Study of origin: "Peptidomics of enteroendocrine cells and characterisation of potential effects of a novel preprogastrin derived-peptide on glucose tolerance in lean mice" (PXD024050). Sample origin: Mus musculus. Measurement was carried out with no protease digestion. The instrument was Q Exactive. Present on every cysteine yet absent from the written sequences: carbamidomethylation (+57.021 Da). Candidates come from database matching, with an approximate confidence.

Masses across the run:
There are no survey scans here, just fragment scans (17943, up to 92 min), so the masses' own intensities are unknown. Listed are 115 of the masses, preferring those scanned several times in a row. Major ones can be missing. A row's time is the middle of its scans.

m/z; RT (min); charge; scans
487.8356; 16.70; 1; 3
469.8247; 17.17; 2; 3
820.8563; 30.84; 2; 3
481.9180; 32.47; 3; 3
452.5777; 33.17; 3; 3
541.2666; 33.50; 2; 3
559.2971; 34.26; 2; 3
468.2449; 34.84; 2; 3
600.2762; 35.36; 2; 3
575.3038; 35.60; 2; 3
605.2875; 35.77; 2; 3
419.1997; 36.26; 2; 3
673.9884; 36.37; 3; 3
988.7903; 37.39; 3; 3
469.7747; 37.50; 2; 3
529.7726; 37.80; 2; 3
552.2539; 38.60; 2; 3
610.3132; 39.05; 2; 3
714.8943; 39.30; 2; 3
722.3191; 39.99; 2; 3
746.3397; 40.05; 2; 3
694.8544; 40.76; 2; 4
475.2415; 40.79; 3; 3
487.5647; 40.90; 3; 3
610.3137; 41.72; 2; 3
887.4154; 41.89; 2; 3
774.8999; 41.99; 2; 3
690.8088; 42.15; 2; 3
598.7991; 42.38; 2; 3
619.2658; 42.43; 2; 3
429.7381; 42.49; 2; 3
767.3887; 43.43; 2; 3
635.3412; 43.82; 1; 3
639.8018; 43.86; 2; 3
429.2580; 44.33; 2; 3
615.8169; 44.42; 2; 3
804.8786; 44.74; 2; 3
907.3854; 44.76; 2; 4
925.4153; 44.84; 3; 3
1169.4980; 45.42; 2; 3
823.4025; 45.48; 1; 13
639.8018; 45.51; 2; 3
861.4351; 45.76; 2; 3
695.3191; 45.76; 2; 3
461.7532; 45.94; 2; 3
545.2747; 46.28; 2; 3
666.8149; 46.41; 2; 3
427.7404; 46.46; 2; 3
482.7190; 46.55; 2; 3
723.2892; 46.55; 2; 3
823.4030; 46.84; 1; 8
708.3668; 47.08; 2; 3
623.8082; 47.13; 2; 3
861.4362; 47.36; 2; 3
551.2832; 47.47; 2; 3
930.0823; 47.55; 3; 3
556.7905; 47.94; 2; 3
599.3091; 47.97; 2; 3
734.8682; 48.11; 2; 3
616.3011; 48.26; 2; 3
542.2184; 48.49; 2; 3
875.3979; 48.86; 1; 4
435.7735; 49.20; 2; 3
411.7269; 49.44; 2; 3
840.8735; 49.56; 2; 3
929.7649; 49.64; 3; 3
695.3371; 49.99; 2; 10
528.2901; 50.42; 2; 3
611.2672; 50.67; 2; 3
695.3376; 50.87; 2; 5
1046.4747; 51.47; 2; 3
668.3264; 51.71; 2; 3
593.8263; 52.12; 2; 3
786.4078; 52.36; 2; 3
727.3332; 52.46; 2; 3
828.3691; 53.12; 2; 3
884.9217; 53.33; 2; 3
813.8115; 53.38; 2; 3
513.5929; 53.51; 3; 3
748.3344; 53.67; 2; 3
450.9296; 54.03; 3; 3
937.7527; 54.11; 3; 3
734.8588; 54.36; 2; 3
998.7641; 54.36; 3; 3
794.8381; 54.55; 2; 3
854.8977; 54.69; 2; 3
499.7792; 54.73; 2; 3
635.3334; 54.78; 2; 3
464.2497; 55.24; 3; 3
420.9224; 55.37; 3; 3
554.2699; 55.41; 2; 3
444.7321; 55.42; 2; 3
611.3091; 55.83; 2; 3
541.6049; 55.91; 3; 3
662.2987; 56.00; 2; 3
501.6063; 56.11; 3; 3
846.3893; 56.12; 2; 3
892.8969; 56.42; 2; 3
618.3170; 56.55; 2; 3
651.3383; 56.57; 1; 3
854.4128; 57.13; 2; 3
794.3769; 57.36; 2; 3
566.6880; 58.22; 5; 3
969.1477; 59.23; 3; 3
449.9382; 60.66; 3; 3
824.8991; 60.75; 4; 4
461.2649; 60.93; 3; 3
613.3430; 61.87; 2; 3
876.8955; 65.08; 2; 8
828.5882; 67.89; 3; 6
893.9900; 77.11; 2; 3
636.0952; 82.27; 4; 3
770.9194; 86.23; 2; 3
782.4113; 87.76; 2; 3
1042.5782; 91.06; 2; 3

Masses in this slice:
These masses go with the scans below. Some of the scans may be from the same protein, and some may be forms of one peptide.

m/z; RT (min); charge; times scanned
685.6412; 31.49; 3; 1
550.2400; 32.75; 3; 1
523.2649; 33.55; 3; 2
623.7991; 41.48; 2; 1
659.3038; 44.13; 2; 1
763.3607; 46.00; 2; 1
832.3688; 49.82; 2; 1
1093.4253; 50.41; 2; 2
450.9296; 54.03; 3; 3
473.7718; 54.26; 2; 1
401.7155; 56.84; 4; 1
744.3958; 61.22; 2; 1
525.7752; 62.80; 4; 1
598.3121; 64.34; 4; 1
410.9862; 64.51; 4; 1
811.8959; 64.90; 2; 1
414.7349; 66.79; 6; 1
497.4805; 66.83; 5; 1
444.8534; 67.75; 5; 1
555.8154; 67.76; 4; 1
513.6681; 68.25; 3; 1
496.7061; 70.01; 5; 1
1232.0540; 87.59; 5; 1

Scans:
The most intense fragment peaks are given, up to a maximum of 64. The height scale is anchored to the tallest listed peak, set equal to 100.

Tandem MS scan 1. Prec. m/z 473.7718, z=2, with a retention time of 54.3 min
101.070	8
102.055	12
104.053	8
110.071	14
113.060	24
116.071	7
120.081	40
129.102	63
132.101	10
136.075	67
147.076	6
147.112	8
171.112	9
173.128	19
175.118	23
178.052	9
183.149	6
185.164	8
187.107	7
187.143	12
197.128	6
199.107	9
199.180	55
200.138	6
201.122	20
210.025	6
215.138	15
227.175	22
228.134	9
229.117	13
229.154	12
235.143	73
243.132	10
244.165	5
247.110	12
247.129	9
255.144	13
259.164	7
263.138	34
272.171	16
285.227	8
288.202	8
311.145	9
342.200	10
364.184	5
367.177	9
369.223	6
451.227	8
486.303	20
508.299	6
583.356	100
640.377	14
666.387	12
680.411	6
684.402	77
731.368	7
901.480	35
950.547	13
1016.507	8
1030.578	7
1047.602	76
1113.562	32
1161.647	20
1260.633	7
Peak identities:
175.118,y1
272.171,y2
486.303,y4
583.356,y5
684.402,y6
263.138,b2
364.184,b3
255.144,y2-NH3
666.387,y6-H2O
235.143,a2
136.075,Y immonium
Matches:
1. YVTPTIPR, probability 98%
Source protein: Protein phosphatase 1 regulatory subunit 12A (Ppp1r12a, Q9DBR7)

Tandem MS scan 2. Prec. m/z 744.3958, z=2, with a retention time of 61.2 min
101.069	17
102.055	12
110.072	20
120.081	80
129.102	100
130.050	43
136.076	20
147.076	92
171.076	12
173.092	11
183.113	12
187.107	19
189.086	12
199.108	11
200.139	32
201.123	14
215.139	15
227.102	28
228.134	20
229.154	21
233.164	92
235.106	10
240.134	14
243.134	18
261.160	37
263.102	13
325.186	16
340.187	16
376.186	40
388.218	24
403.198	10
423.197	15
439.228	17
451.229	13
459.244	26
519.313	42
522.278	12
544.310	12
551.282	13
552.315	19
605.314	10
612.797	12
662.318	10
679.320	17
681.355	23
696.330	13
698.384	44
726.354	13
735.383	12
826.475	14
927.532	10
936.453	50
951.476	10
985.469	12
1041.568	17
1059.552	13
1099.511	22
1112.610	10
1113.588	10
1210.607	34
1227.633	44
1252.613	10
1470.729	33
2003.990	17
Peak identities:
147.076,y1
698.384,y6
826.475,y7
927.532,y8
1041.568,y9
1112.610,y10
1227.633,y11
261.160,b2
376.186,b3
662.318,b6
130.050,y1-NH3
243.134,y2-NH3
681.355,y6-NH3
605.314,y11-H2O 2+
1210.607,b11-H2O
233.164,a2
735.383,parent-H2O 2+
200.139,NL-CO internal
228.134,NL internal
235.106,FD-CO internal
263.102,FD internal
325.186,PNL internal
439.228,PNLN internal
552.315,PNLNL internal
120.081,F immonium
Matches:
1. IFDANTKPNLNLQ, probability 99%
Source protein: UDP-glucose 6-dehydrogenase (Ugdh, O70475)

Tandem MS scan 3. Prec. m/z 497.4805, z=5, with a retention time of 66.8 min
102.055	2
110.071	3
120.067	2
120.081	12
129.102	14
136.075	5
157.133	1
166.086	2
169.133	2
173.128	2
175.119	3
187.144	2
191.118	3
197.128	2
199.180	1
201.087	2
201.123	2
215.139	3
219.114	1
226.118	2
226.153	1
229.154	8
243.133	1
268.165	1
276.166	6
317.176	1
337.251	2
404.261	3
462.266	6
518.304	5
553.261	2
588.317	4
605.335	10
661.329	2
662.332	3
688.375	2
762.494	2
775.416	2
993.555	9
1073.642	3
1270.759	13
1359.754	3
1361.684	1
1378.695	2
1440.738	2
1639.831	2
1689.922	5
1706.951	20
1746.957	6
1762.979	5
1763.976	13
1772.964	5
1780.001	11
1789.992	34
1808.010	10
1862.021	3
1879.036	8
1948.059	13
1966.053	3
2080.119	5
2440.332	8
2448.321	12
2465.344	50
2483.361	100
Peak identities:
175.119,y1
276.166,y2
404.261,y3
518.304,y4
605.335,y5
1706.951,b13
1808.010,b14
1879.036,b15
1966.053,b16
2080.119,b17
775.416,y13-NH3 2+
1689.922,b13-NH3
1789.992,b14-H2O
1862.021,b15-NH3
1948.059,b16-H2O
1780.001,a14
2483.361,parent
136.075,Y immonium
Matches:
1. VQRLTYRRRLSYNTASNKTR, probability 90%
Source protein: Large ribosomal subunit protein eL34 (Rpl34, Q9D1R9)

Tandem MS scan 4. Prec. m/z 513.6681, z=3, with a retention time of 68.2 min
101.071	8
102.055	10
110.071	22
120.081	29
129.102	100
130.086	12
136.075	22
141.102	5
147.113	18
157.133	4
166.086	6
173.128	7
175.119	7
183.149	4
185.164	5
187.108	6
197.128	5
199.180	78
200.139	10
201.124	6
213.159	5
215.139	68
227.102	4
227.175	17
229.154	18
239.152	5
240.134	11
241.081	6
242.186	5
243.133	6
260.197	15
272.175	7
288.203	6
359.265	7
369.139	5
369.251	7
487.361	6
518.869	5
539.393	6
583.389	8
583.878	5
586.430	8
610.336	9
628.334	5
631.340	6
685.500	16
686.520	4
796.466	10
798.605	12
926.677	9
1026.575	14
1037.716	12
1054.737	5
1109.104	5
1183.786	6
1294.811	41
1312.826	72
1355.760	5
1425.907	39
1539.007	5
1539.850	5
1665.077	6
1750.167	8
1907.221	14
Peak identities:
147.113,y1
260.197,y2
359.265,y3
487.361,y4
586.430,y5
685.500,y6
926.677,y8
1054.737,y9
1183.786,y10
1312.826,y11
1425.907,y12
227.175,b2
129.102,y1-H2O
130.086,y1-NH3
242.186,y2-H2O
1037.716,y9-NH3
583.389,y10-H2O 2+
583.878,y10-NH3 2+
1294.811,y11-H2O
199.180,a2
185.164,IV-CO internal
213.159,IV internal
215.139,IE-CO internal
243.133,IE internal
101.071,Q immonium
102.055,E immonium
Matches:
1. LIEEQKIVVKVLK, probability 99%
Source protein: Large ribosomal subunit protein eL34 (Rpl34, Q9D1R9)

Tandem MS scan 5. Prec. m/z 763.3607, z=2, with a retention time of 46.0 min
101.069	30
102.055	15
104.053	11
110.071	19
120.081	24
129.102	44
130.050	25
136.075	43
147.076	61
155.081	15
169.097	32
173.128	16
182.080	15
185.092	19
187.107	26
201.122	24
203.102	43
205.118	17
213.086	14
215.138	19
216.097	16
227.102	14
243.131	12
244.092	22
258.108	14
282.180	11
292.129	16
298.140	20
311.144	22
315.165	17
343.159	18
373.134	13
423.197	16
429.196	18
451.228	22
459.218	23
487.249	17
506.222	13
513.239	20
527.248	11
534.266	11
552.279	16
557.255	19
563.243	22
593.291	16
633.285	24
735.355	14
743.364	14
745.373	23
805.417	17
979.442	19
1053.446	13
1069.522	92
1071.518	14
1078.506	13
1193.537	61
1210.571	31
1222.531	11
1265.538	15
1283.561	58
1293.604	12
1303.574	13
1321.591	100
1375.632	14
Peak identities:
205.118,y2
552.279,b5
805.417,b8
1078.506,b11
1193.537,b12
1321.591,b13
315.165,y3-H2O
1293.604,y13-H2O
534.266,b5-H2O
1303.574,b13-H2O
187.107,a2
343.159,DQV internal
101.069,Q immonium
110.071,H immonium
Matches:
1. VDLSHPGVSADDQVS, probability 90%
Source protein: UDP-glucose 6-dehydrogenase (Ugdh, O70475)

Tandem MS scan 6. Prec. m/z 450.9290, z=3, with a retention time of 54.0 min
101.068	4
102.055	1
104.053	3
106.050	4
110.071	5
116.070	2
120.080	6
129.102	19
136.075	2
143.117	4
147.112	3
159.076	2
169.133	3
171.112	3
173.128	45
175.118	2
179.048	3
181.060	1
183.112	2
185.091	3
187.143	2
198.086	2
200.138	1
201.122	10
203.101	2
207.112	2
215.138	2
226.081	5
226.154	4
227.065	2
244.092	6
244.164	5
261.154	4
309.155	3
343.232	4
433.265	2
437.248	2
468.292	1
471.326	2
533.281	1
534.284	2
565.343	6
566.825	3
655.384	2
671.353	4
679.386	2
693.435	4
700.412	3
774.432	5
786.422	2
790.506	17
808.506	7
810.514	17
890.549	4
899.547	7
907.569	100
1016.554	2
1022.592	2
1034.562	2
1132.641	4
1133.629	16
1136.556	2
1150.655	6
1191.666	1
Peak identities:
343.232,y3
471.326,y4
810.514,y7
907.569,y8
1022.592,y9
1150.655,y10
201.122,b2
890.549,y8-NH3
1132.641,y10-H2O
1133.629,y10-NH3
566.825,y10-H2O 2+
183.112,b2-H2O
173.128,a2
226.154,KP internal
244.092,QD internal
309.155,PPN internal
437.248,PPNK internal
468.292,PNKK internal
565.343,PPNKK internal
693.435,PNKKPK internal
Matches:
1. SLQDPPNKKPKV, probability 99%
Source protein: UDP-glucose 6-dehydrogenase (Ugdh, O70475)

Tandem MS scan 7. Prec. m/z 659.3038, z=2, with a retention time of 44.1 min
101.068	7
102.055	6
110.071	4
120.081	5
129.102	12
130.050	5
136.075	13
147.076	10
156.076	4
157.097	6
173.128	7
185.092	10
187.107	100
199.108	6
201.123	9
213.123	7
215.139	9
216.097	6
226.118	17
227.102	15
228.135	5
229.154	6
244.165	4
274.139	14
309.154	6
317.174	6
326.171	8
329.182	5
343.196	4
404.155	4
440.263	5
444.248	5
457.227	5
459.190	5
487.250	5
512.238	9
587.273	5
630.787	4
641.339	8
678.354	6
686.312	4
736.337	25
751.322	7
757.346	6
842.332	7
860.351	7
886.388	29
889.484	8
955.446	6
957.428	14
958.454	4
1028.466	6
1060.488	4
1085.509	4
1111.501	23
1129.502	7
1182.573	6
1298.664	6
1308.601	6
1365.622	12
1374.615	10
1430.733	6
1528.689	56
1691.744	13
Peak identities:
187.107,y2
274.139,y3
227.102,b2
326.171,b3
512.238,b5
860.351,b8
842.332,b8-H2O
199.108,a2
102.055,E immonium
Matches:
1. PEVADTCSLASPA, probability 99%
Source protein: Leukotriene A-4 hydrolase (Lta4h, P24527)

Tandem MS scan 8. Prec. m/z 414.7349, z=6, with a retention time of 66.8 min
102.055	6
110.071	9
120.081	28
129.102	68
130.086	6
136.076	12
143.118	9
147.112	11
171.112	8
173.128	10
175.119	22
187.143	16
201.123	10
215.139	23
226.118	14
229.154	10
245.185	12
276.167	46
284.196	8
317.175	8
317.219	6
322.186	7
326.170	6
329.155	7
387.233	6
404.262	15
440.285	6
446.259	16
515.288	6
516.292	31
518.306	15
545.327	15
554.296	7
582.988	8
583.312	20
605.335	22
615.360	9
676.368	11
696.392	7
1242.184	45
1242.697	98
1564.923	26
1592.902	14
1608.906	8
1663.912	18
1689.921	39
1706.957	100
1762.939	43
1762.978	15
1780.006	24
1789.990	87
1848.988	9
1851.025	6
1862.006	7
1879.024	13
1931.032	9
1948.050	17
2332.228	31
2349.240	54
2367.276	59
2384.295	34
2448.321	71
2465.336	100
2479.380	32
The same neutral mass as scan 3, in a different charge state and at about the same time. The peaks in common include scan 3's b13, b15, y1, y2, y3, y4 and y5.
Peak identities:
175.119,y1
276.167,y2
404.262,y3
518.306,y4
605.335,y5
676.368,y6
2384.295,y19
615.360,b9 2+
1592.902,b12
1706.957,b13
1879.024,b15
387.233,y3-NH3
2367.276,y19-NH3
1689.921,b13-NH3
1789.990,b14-H2O
1862.006,b15-NH3
1948.050,b16-H2O
1564.923,a12
1242.184,parent 2+
136.076,Y immonium
1242.697,parent 2+ iso1
Matches:
1. VQRLTYRRRLSYNTASNKTR, probability 99%
Source protein: Large ribosomal subunit protein eL34 (Rpl34, Q9D1R9)

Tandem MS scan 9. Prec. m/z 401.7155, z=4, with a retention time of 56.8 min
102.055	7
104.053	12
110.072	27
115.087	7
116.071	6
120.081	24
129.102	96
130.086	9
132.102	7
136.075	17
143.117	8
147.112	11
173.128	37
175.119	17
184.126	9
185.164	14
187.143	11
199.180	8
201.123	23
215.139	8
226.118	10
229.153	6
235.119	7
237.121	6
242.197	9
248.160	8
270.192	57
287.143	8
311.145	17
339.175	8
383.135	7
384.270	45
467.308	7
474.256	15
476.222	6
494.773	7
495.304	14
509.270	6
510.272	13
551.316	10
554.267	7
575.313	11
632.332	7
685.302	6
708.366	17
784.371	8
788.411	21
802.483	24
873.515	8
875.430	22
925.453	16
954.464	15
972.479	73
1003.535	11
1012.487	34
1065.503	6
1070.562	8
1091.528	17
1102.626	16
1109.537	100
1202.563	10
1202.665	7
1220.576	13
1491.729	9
Peak identities:
925.453,y8
1012.487,y9
1109.537,y10
270.192,b2
184.126,b3 2+
495.304,b4
248.160,b4 2+
1091.528,y10-H2O
1220.576,y11-NH3
175.119,b3-H2O 2+
242.197,a2
467.308,a4
102.055,E immonium
110.072,H immonium
Matches:
1. RLPQPSSGRESPRH, probability 90%
Source protein: NADH dehydrogenase [ubiquinone] flavoprotein 3, mitochondrial (Ndufv3, Q8BK30)

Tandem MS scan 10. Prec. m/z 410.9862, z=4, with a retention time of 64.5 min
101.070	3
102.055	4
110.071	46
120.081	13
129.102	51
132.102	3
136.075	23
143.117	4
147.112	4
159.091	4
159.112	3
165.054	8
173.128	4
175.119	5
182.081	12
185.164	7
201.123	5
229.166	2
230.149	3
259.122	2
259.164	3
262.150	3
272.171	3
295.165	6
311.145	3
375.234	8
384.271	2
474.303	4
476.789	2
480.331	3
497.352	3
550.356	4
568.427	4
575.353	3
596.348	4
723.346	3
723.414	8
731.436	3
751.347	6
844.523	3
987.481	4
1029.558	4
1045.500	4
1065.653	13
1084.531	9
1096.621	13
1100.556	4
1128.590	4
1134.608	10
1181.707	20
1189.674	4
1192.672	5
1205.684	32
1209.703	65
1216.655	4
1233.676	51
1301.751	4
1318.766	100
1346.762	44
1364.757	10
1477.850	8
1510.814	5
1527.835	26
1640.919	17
Peak identities:
182.081,y1
295.165,y2
1045.500,y9
1527.835,y13
497.352,b4
1065.653,b9
1209.703,b11
1346.762,b12
1510.814,y13-NH3
480.331,b4-NH3
1192.672,b11-NH3
596.348,b11-H2O 2+
185.164,a2
1181.707,a11
1318.766,a12
1640.919,parent
384.271,VRK internal
110.071,H immonium
136.075,Y immonium
Matches:
1. LVRKVTRPDSGHLY, probability 99%
Source protein: Ribosomal protein S6 kinase alpha-1 (Rps6ka1, P18653)

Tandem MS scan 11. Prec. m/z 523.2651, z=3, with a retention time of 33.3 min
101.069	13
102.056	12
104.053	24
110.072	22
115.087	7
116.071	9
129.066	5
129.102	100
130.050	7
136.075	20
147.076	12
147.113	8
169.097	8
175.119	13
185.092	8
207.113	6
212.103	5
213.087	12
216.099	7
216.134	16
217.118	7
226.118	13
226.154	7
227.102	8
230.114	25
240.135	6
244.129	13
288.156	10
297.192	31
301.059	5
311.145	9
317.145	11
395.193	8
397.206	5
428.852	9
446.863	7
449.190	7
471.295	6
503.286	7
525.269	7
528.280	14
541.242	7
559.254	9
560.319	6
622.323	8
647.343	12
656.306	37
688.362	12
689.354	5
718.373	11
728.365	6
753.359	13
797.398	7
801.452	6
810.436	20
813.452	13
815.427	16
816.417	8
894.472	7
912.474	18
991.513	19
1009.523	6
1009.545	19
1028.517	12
Peak identities:
288.156,y3
503.286,y5
718.373,y7
815.427,y8
912.474,y9
1009.523,y10
559.254,b5
656.306,b6
753.359,b7
102.056,y1-H2O
894.472,y9-H2O
991.513,y10-H2O
541.242,b5-H2O
297.192,KPA internal
528.280,PSQSK internal
104.053,M immonium
Matches:
1. MSKPDPPPSQSKPAT, probability 99%
Source protein: Tight junction protein 1 (Tjp1, P39447)

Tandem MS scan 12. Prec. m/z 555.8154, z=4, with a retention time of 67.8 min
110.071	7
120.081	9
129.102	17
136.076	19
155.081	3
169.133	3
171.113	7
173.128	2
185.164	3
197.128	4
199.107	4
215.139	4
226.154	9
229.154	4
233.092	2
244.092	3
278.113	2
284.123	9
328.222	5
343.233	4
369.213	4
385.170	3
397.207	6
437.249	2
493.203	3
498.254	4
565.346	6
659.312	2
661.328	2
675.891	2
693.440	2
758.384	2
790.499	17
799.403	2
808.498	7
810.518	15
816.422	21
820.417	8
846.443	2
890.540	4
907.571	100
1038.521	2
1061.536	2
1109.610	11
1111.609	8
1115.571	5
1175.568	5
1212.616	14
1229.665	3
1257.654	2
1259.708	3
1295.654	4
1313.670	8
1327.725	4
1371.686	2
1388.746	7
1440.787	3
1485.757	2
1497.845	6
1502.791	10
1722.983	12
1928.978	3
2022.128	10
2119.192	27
Against scan 6, this peptide measures about 869.47 Da heavier. Recurring here: that scan's y3, y7 and y8.
Peak identities:
343.233,y3
810.518,y7
907.571,y8
675.891,y12 2+
1497.845,y13
1722.983,y15
2022.128,y18
2119.192,y19
199.107,b2
385.170,b4
498.254,b5
1313.670,b12
229.154,y2-NH3
890.540,y8-NH3
1295.654,b12-H2O
171.113,a2
155.081,PG internal
226.154,PK internal
244.092,QD internal
284.123,PGE internal
397.207,PGEI internal
437.249,PPNK internal
565.346,PPNKK internal
693.440,PNKKPK internal
120.081,F immonium
Matches:
1. TPGEIPKFSLQDPPNKKPKV, probability 90%
Source protein: UDP-glucose 6-dehydrogenase (Ugdh, O70475)

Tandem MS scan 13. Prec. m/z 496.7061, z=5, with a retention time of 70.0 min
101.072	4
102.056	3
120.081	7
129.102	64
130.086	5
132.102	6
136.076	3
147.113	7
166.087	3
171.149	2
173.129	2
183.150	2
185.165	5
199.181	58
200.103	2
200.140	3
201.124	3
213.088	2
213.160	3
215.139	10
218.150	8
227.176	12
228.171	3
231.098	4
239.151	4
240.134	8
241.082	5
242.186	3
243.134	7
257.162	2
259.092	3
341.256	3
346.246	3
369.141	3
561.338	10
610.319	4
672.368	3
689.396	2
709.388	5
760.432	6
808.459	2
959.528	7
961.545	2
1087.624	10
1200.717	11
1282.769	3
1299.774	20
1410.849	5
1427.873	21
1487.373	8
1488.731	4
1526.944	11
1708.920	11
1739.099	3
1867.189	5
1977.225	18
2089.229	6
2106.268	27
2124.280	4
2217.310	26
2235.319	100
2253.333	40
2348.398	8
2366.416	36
Against scan 4, this peptide measures about 940.51 Da heavier. Recurring here: that scan's b2 and y1. Shifted by that mass: scan 4's y2 to 1200.717 (y11 here), y3 to 1299.774 (y12 here), y4 to 1427.873 (y13 here), y5 to 1526.944 (y14 here), y8 to 1867.189 (y17 here).
Peak identities:
147.113,y1
218.150,y2
346.246,y3
561.338,y5
689.396,y6
760.432,y7
959.528,y9
1087.624,y10
1200.717,y11
1299.774,y12
1427.873,y13
1526.944,y14
1739.099,y16
1867.189,y17
2124.280,y19
2253.333,y20
2366.416,y21
227.176,b2
129.102,y1-H2O
130.086,y1-NH3
200.140,y2-H2O
201.124,y2-NH3
672.368,y6-NH3
1410.849,y13-NH3
1977.225,y18-H2O
2106.268,y19-H2O
2235.319,y20-H2O
2348.398,y21-H2O
199.181,a2
185.165,IV-CO internal
200.103,AQ internal
213.160,IV internal
215.139,IE-CO internal
228.171,VK internal
231.098,EE-CO internal
241.082,EE-H2O internal
242.186,KI internal
243.134,IE internal
257.162,QK internal
259.092,EE internal
341.256,KIV internal
101.072,Q immonium
102.056,E immonium
Matches:
1. LIEEQKIVVKVLKAQAQSQKAK, probability 99%
Source protein: Large ribosomal subunit protein eL34 (Rpl34, Q9D1R9)

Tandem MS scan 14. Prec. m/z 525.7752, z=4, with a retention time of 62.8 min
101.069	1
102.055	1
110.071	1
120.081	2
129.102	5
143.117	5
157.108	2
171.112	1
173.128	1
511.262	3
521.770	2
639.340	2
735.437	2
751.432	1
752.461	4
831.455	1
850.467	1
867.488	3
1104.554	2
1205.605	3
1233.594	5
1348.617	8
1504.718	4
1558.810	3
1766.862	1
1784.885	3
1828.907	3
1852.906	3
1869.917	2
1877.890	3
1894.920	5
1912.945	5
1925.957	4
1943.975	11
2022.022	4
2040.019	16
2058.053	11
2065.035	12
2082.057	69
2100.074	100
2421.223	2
Peak identities:
752.461,y6
867.488,y7
171.112,b2
831.455,b7
1104.554,b10
1233.594,b11
1348.617,b12
1504.718,b13
1828.907,b16
1925.957,b17
157.108,y1-H2O
735.437,y6-NH3
850.467,y7-NH3
1784.885,y15-NH3
1912.945,y16-NH3
143.117,a2
1205.605,a11
2100.074,parent
101.069,Q immonium
102.055,E immonium
Matches:
1. GLQYRGRGSEEDRAPRPR, probability 90%
Source protein: Secretogranin-1 (Chgb, P16014)

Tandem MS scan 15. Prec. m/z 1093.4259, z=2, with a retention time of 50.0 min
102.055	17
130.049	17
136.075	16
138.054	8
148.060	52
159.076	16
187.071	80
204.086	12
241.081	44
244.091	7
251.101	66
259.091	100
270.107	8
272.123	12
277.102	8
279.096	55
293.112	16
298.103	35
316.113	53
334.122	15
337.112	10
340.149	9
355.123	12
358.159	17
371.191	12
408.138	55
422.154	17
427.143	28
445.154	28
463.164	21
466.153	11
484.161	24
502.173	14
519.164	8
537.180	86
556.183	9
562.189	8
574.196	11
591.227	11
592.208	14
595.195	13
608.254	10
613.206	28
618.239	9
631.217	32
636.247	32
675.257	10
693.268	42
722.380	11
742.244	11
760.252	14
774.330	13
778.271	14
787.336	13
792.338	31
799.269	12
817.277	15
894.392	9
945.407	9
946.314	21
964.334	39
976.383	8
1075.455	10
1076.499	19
Peak identities:
148.060,y1
277.102,y2
334.122,y3
463.164,y4
592.208,y5
778.271,y7
964.334,y9
279.096,b2
408.138,b3
537.180,b4
636.247,b5
693.268,b6
792.338,b7
130.049,y1-H2O
259.091,y2-H2O
316.113,y3-H2O
445.154,y4-H2O
574.196,y5-H2O
946.314,y9-H2O
618.239,b5-H2O
675.257,b6-H2O
774.330,b7-H2O
976.383,b9-H2O
1075.455,b10-H2O
251.101,a2
608.254,a5
159.076,EG-CO internal
187.071,EG internal
244.091,GEG internal
272.123,GVD internal
293.112,YE internal
340.149,EEV-H2O internal
358.159,EEV internal
371.191,VGVD internal
422.154,YEE internal
102.055,E immonium
136.075,Y immonium
Matches:
1. DYEEVGVDSVEGEGEEEGEE, probability 99%
Source protein: Tubulin alpha-1B chain (Tuba1b, P05213) (or a close relative)

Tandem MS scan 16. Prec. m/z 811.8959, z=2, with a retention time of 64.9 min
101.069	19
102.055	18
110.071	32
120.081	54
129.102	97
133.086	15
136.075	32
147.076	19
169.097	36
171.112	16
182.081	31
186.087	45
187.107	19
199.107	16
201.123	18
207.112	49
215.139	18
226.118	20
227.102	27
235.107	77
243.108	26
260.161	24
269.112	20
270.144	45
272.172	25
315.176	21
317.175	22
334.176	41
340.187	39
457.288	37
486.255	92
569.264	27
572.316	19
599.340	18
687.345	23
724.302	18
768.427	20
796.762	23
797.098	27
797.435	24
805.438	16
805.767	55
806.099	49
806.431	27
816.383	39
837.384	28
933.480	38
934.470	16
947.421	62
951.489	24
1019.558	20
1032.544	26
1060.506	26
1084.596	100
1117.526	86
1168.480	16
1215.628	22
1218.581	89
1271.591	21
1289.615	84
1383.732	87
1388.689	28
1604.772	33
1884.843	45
Peak identities:
272.172,y2
457.288,y4
572.316,y5
687.345,y6
816.383,y7
947.421,y8
1060.506,y9
1117.526,y10
1218.581,y11
1289.615,y12
1388.689,y13
235.107,b2
334.176,b3
1271.591,y12-H2O
207.112,a2
102.055,E immonium
120.081,F immonium
Matches:
1. SFVATGLMEDDGKPR, probability 99%
Source protein: Ribosomal protein S6 kinase alpha-1 (Rps6ka1, P18653)

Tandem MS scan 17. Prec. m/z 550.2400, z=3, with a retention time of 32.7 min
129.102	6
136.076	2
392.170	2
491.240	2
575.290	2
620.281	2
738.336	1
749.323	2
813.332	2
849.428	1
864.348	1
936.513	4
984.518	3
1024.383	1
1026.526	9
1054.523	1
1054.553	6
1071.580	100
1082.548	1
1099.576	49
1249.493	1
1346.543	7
Peak identities:
392.170,y3
491.240,y4
620.281,y5
749.323,y6
864.348,y7
1024.383,y8
1249.493,y10
1346.543,y11
Matches:
1. SSKPPQCDEEVCGR, probability 90%
Source protein: Prostamide/prostaglandin F synthase (Prxl2b, Q9DB60)

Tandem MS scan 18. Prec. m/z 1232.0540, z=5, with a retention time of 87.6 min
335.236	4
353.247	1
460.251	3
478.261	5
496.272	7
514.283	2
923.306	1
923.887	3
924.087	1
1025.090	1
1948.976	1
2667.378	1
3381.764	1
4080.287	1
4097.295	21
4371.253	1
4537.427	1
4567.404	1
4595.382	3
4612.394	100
Peak identities: no assignments
Matches: no confident match

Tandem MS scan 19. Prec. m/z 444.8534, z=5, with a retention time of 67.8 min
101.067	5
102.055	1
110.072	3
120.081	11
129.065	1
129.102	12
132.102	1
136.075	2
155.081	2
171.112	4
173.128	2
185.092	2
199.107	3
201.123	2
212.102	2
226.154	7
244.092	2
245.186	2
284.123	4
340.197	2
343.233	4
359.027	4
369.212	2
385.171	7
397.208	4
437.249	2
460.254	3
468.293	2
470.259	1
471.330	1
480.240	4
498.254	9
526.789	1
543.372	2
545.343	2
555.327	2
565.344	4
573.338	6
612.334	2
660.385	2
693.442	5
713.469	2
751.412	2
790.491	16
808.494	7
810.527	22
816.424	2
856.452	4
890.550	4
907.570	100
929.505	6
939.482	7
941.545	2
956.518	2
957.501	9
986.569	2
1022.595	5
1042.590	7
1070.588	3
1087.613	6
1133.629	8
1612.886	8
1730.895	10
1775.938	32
Same neutral mass as scan 12, in a different charge state and at about the same time. Shared peaks include scan 12's b2, b4, b5, y3 and y8.
Peak identities:
343.233,y3
471.330,y4
713.469,y6
907.570,y8
1022.595,y9
199.107,b2
385.171,b4
498.254,b5
957.501,b9
1070.588,b10
890.550,y8-NH3
1133.629,y10-NH3
480.240,b5-H2O
939.482,b9-H2O
526.789,b10-H2O 2+
171.112,a2
470.259,a5
929.505,a9
1042.590,a10
155.081,PG internal
173.128,SL-CO internal
201.123,SL internal
212.102,PN internal
226.154,PK internal
244.092,QD internal
284.123,PGE internal
340.197,PNK internal
397.208,PGEI internal
437.249,PPNK internal
460.254,PKFS internal
468.293,PNKK internal
565.344,PPNKK internal
573.338,PKFSL internal
693.442,PNKKPK internal
102.055,E immonium
120.081,F immonium
Matches:
1. TPGEIPKFSLQDPPNKKPKV, probability 99%
Source protein: UDP-glucose 6-dehydrogenase (Ugdh, O70475)

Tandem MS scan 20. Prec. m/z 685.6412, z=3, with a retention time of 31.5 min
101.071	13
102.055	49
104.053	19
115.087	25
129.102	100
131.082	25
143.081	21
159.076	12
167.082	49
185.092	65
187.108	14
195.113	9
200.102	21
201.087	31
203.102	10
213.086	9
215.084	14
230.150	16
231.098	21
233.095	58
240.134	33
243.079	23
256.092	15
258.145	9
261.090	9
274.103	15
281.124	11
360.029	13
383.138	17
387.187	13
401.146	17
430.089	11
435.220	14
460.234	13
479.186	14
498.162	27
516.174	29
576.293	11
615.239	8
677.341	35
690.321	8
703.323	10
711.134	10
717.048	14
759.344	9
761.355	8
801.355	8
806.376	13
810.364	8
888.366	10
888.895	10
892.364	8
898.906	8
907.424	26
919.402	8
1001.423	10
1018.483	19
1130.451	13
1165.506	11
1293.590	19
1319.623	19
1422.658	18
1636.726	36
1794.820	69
Peak identities:
576.293,y5
677.341,y6
806.376,y7
907.424,y8
1165.506,y10
1293.590,y11
1422.658,y12
761.355,y13 2+
1636.726,y14
1794.820,y16
261.090,b2
919.402,b16 2+
200.102,y2-H2O
201.087,y2-NH3
1018.483,y9-H2O
703.323,y12-NH3 2+
810.364,y14-NH3 2+
888.895,y16-H2O 2+
243.079,b2-H2O
401.146,b4-H2O
516.174,b5-H2O
615.239,b6-H2O
1001.423,b9-H2O
1130.451,b10-H2O
102.055,a1
233.095,a2
131.082,GT-CO internal
159.076,GT internal
256.092,GTD-H2O internal
274.103,GTD internal
387.187,EKE internal
460.234,TETK internal
101.071,Q immonium
104.053,M immonium
Matches:
1. EMGTDVEKEETETKTEQA, probability 99%
Source protein: A-kinase anchor protein 12 (Akap12, Q9WTQ5)

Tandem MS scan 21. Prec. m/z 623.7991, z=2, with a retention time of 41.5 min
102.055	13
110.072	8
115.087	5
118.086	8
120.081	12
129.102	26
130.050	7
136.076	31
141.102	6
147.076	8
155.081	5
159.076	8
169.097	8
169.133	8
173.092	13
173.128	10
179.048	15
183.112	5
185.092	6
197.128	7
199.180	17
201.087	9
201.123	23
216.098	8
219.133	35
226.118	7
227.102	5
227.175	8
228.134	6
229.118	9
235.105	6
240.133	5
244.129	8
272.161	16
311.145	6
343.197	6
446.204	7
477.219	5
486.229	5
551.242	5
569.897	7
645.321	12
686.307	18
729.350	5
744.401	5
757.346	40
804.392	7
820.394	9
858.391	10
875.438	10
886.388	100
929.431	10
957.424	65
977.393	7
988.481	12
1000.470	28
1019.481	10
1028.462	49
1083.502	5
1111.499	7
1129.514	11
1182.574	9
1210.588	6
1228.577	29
Peak identities:
118.086,y1
219.133,y2
130.050,b1
201.087,b2
486.229,b4
686.307,b6
757.346,b7
886.388,b8
957.424,b9
1028.462,b10
1129.514,b11
201.123,y2-H2O
272.161,y3-H2O
343.197,y4-H2O
1111.499,b11-H2O
102.055,a1
173.092,a2
729.350,a7
858.391,a8
929.431,a9
1000.470,a10
226.118,AAT-H2O internal
244.129,AAT internal
Matches:
1. (ac)-SAEREAAEAATV, probability 99%
Source protein: Synaptic vesicle membrane protein VAT-1 homolog (Vat1, Q62465)

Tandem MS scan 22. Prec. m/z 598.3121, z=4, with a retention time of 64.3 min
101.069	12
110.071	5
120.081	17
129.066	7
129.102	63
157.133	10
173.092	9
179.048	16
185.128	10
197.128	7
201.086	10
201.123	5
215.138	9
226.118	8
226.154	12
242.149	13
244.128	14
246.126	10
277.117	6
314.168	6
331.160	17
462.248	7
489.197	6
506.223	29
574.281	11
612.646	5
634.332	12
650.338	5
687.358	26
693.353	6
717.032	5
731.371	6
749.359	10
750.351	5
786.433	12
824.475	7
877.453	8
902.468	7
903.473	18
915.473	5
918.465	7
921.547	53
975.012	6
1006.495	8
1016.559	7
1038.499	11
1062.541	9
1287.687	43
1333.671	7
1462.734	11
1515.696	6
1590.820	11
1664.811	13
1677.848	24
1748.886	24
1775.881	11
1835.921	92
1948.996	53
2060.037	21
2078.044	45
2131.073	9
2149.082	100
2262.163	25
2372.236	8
Peak identities:
462.248,y4
634.332,y6
749.359,y7
877.453,y8
1006.495,y9
1462.734,y13
1590.820,y14
1677.848,y15
1748.886,y16
1835.921,y17
918.465,y17 2+
612.646,y17 3+
1948.996,y18
975.012,y18 2+
650.338,y18 3+
2078.044,y19
693.353,y19 3+
2149.082,y20
717.032,y20 3+
2262.163,y21
129.066,b2
242.149,b3
2060.037,y19-H2O
2131.073,y20-H2O
101.069,a2
157.133,AL-CO internal
173.092,TA internal
185.128,AL internal
201.086,AE internal
201.123,IS internal
244.128,KD internal
314.168,LAE internal
Matches:
1. GALAEISASKEAQKEKDTAGVMR, probability 99%
Source protein: Protein phosphatase 1 regulatory subunit 12A (Ppp1r12a, Q9DBR7)

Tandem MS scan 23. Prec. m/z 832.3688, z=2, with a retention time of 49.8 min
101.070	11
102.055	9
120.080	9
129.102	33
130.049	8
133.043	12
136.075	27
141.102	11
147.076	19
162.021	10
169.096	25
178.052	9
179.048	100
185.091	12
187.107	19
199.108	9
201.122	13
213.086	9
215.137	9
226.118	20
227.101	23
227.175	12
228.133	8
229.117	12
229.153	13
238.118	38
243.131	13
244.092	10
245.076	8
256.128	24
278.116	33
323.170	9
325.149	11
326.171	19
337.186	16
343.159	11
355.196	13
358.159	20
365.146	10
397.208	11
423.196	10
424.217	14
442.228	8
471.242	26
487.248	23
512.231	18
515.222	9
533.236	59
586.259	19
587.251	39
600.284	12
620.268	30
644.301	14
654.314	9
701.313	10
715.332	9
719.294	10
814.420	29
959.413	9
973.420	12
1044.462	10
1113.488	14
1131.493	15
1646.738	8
Against scan 7, this peptide measures about 346.13 Da heavier. Shared peaks include that scan's b2, b3 and b5. Moved by the same mass: scan 7's y2 to 533.236 (y5 here), y3 to 620.268 (y6 here).
Peak identities:
179.048,y1
278.116,y2
365.146,y3
533.236,y5
620.268,y6
227.101,b2
326.171,b3
397.208,b4
512.231,b5
973.420,b9
1044.462,b10
1131.493,b11
515.222,y5-H2O
1113.488,b11-H2O
199.108,a2
238.118,ASP-H2O internal
256.128,ASP internal
343.159,SPAS internal
355.196,PASV internal
102.055,E immonium
133.043,C(cam) immonium
Matches:
1. PEVADTCSLASPASVC, probability 99%
Source protein: Leukotriene A-4 hydrolase (Lta4h, P24527)

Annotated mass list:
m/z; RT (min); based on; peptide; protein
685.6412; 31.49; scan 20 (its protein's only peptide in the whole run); EMGTDVEKEETETKTEQA; Akap12 (rests on one peptide)
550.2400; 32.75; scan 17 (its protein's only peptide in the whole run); SSKPPQCDEEVCGR; Prxl2b (rests on one peptide)
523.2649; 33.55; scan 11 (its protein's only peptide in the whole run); MSKPDPPPSQSKPAT; Tjp1 (rests on one peptide)
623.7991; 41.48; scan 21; (ac)-SAEREAAEAATV; Vat1
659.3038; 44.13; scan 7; PEVADTCSLASPA; Lta4h
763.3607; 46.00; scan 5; VDLSHPGVSADDQVS; Ugdh
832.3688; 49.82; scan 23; PEVADTCSLASPASVC; Lta4h
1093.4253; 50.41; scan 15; DYEEVGVDSVEGEGEEEGEE; Tuba1b (or a close relative)
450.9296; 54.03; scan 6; SLQDPPNKKPKV; Ugdh
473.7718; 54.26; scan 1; YVTPTIPR; Ppp1r12a
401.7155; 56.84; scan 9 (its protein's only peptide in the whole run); RLPQPSSGRESPRH; Ndufv3 (rests on one peptide)
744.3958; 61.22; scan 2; IFDANTKPNLNLQ; Ugdh
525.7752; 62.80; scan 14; GLQYRGRGSEEDRAPRPR; Chgb
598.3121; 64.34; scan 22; GALAEISASKEAQKEKDTAGVMR; Ppp1r12a
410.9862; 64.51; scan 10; LVRKVTRPDSGHLY; Rps6ka1
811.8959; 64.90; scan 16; SFVATGLMEDDGKPR; Rps6ka1
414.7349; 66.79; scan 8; VQRLTYRRRLSYNTASNKTR; Rpl34
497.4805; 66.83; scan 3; VQRLTYRRRLSYNTASNKTR; Rpl34
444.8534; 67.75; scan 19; TPGEIPKFSLQDPPNKKPKV; Ugdh
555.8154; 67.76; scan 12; TPGEIPKFSLQDPPNKKPKV; Ugdh
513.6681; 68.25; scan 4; LIEEQKIVVKVLK; Rpl34
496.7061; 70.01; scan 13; LIEEQKIVVKVLKAQAQSQKAK; Rpl34
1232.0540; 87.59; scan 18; not assigned; -

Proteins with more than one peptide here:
- Scans 1 and 22: 2 peptides of Protein phosphatase 1 regulatory subunit 12A (Ppp1r12a, Q9DBR7). These scans cover residues 447-469 and 496-503 of its 1029 residues.
- Scans 2, 5, 6, 12 and 19: 4 peptides of UDP-glucose 6-dehydrogenase (Ugdh, O70475). These scans cover residues 143-155, 378-392 and 474-493 of its 493 residues.
- Scans 3, 4, 8 and 13: 3 peptides of Large ribosomal subunit protein eL34 (Rpl34, Q9D1R9). These scans cover residues 2-21 and 96-117 of its 117 residues.
- Scans 7 and 23: 2 peptides of Leukotriene A-4 hydrolase (Lta4h, P24527). These scans cover residues 2-17 of its 611 residues.
- Scans 10 and 16: 2 peptides of Ribosomal protein S6 kinase alpha-1 (Rps6ka1, P18653). These scans cover residues 78-91 and 369-383 of its 724 residues.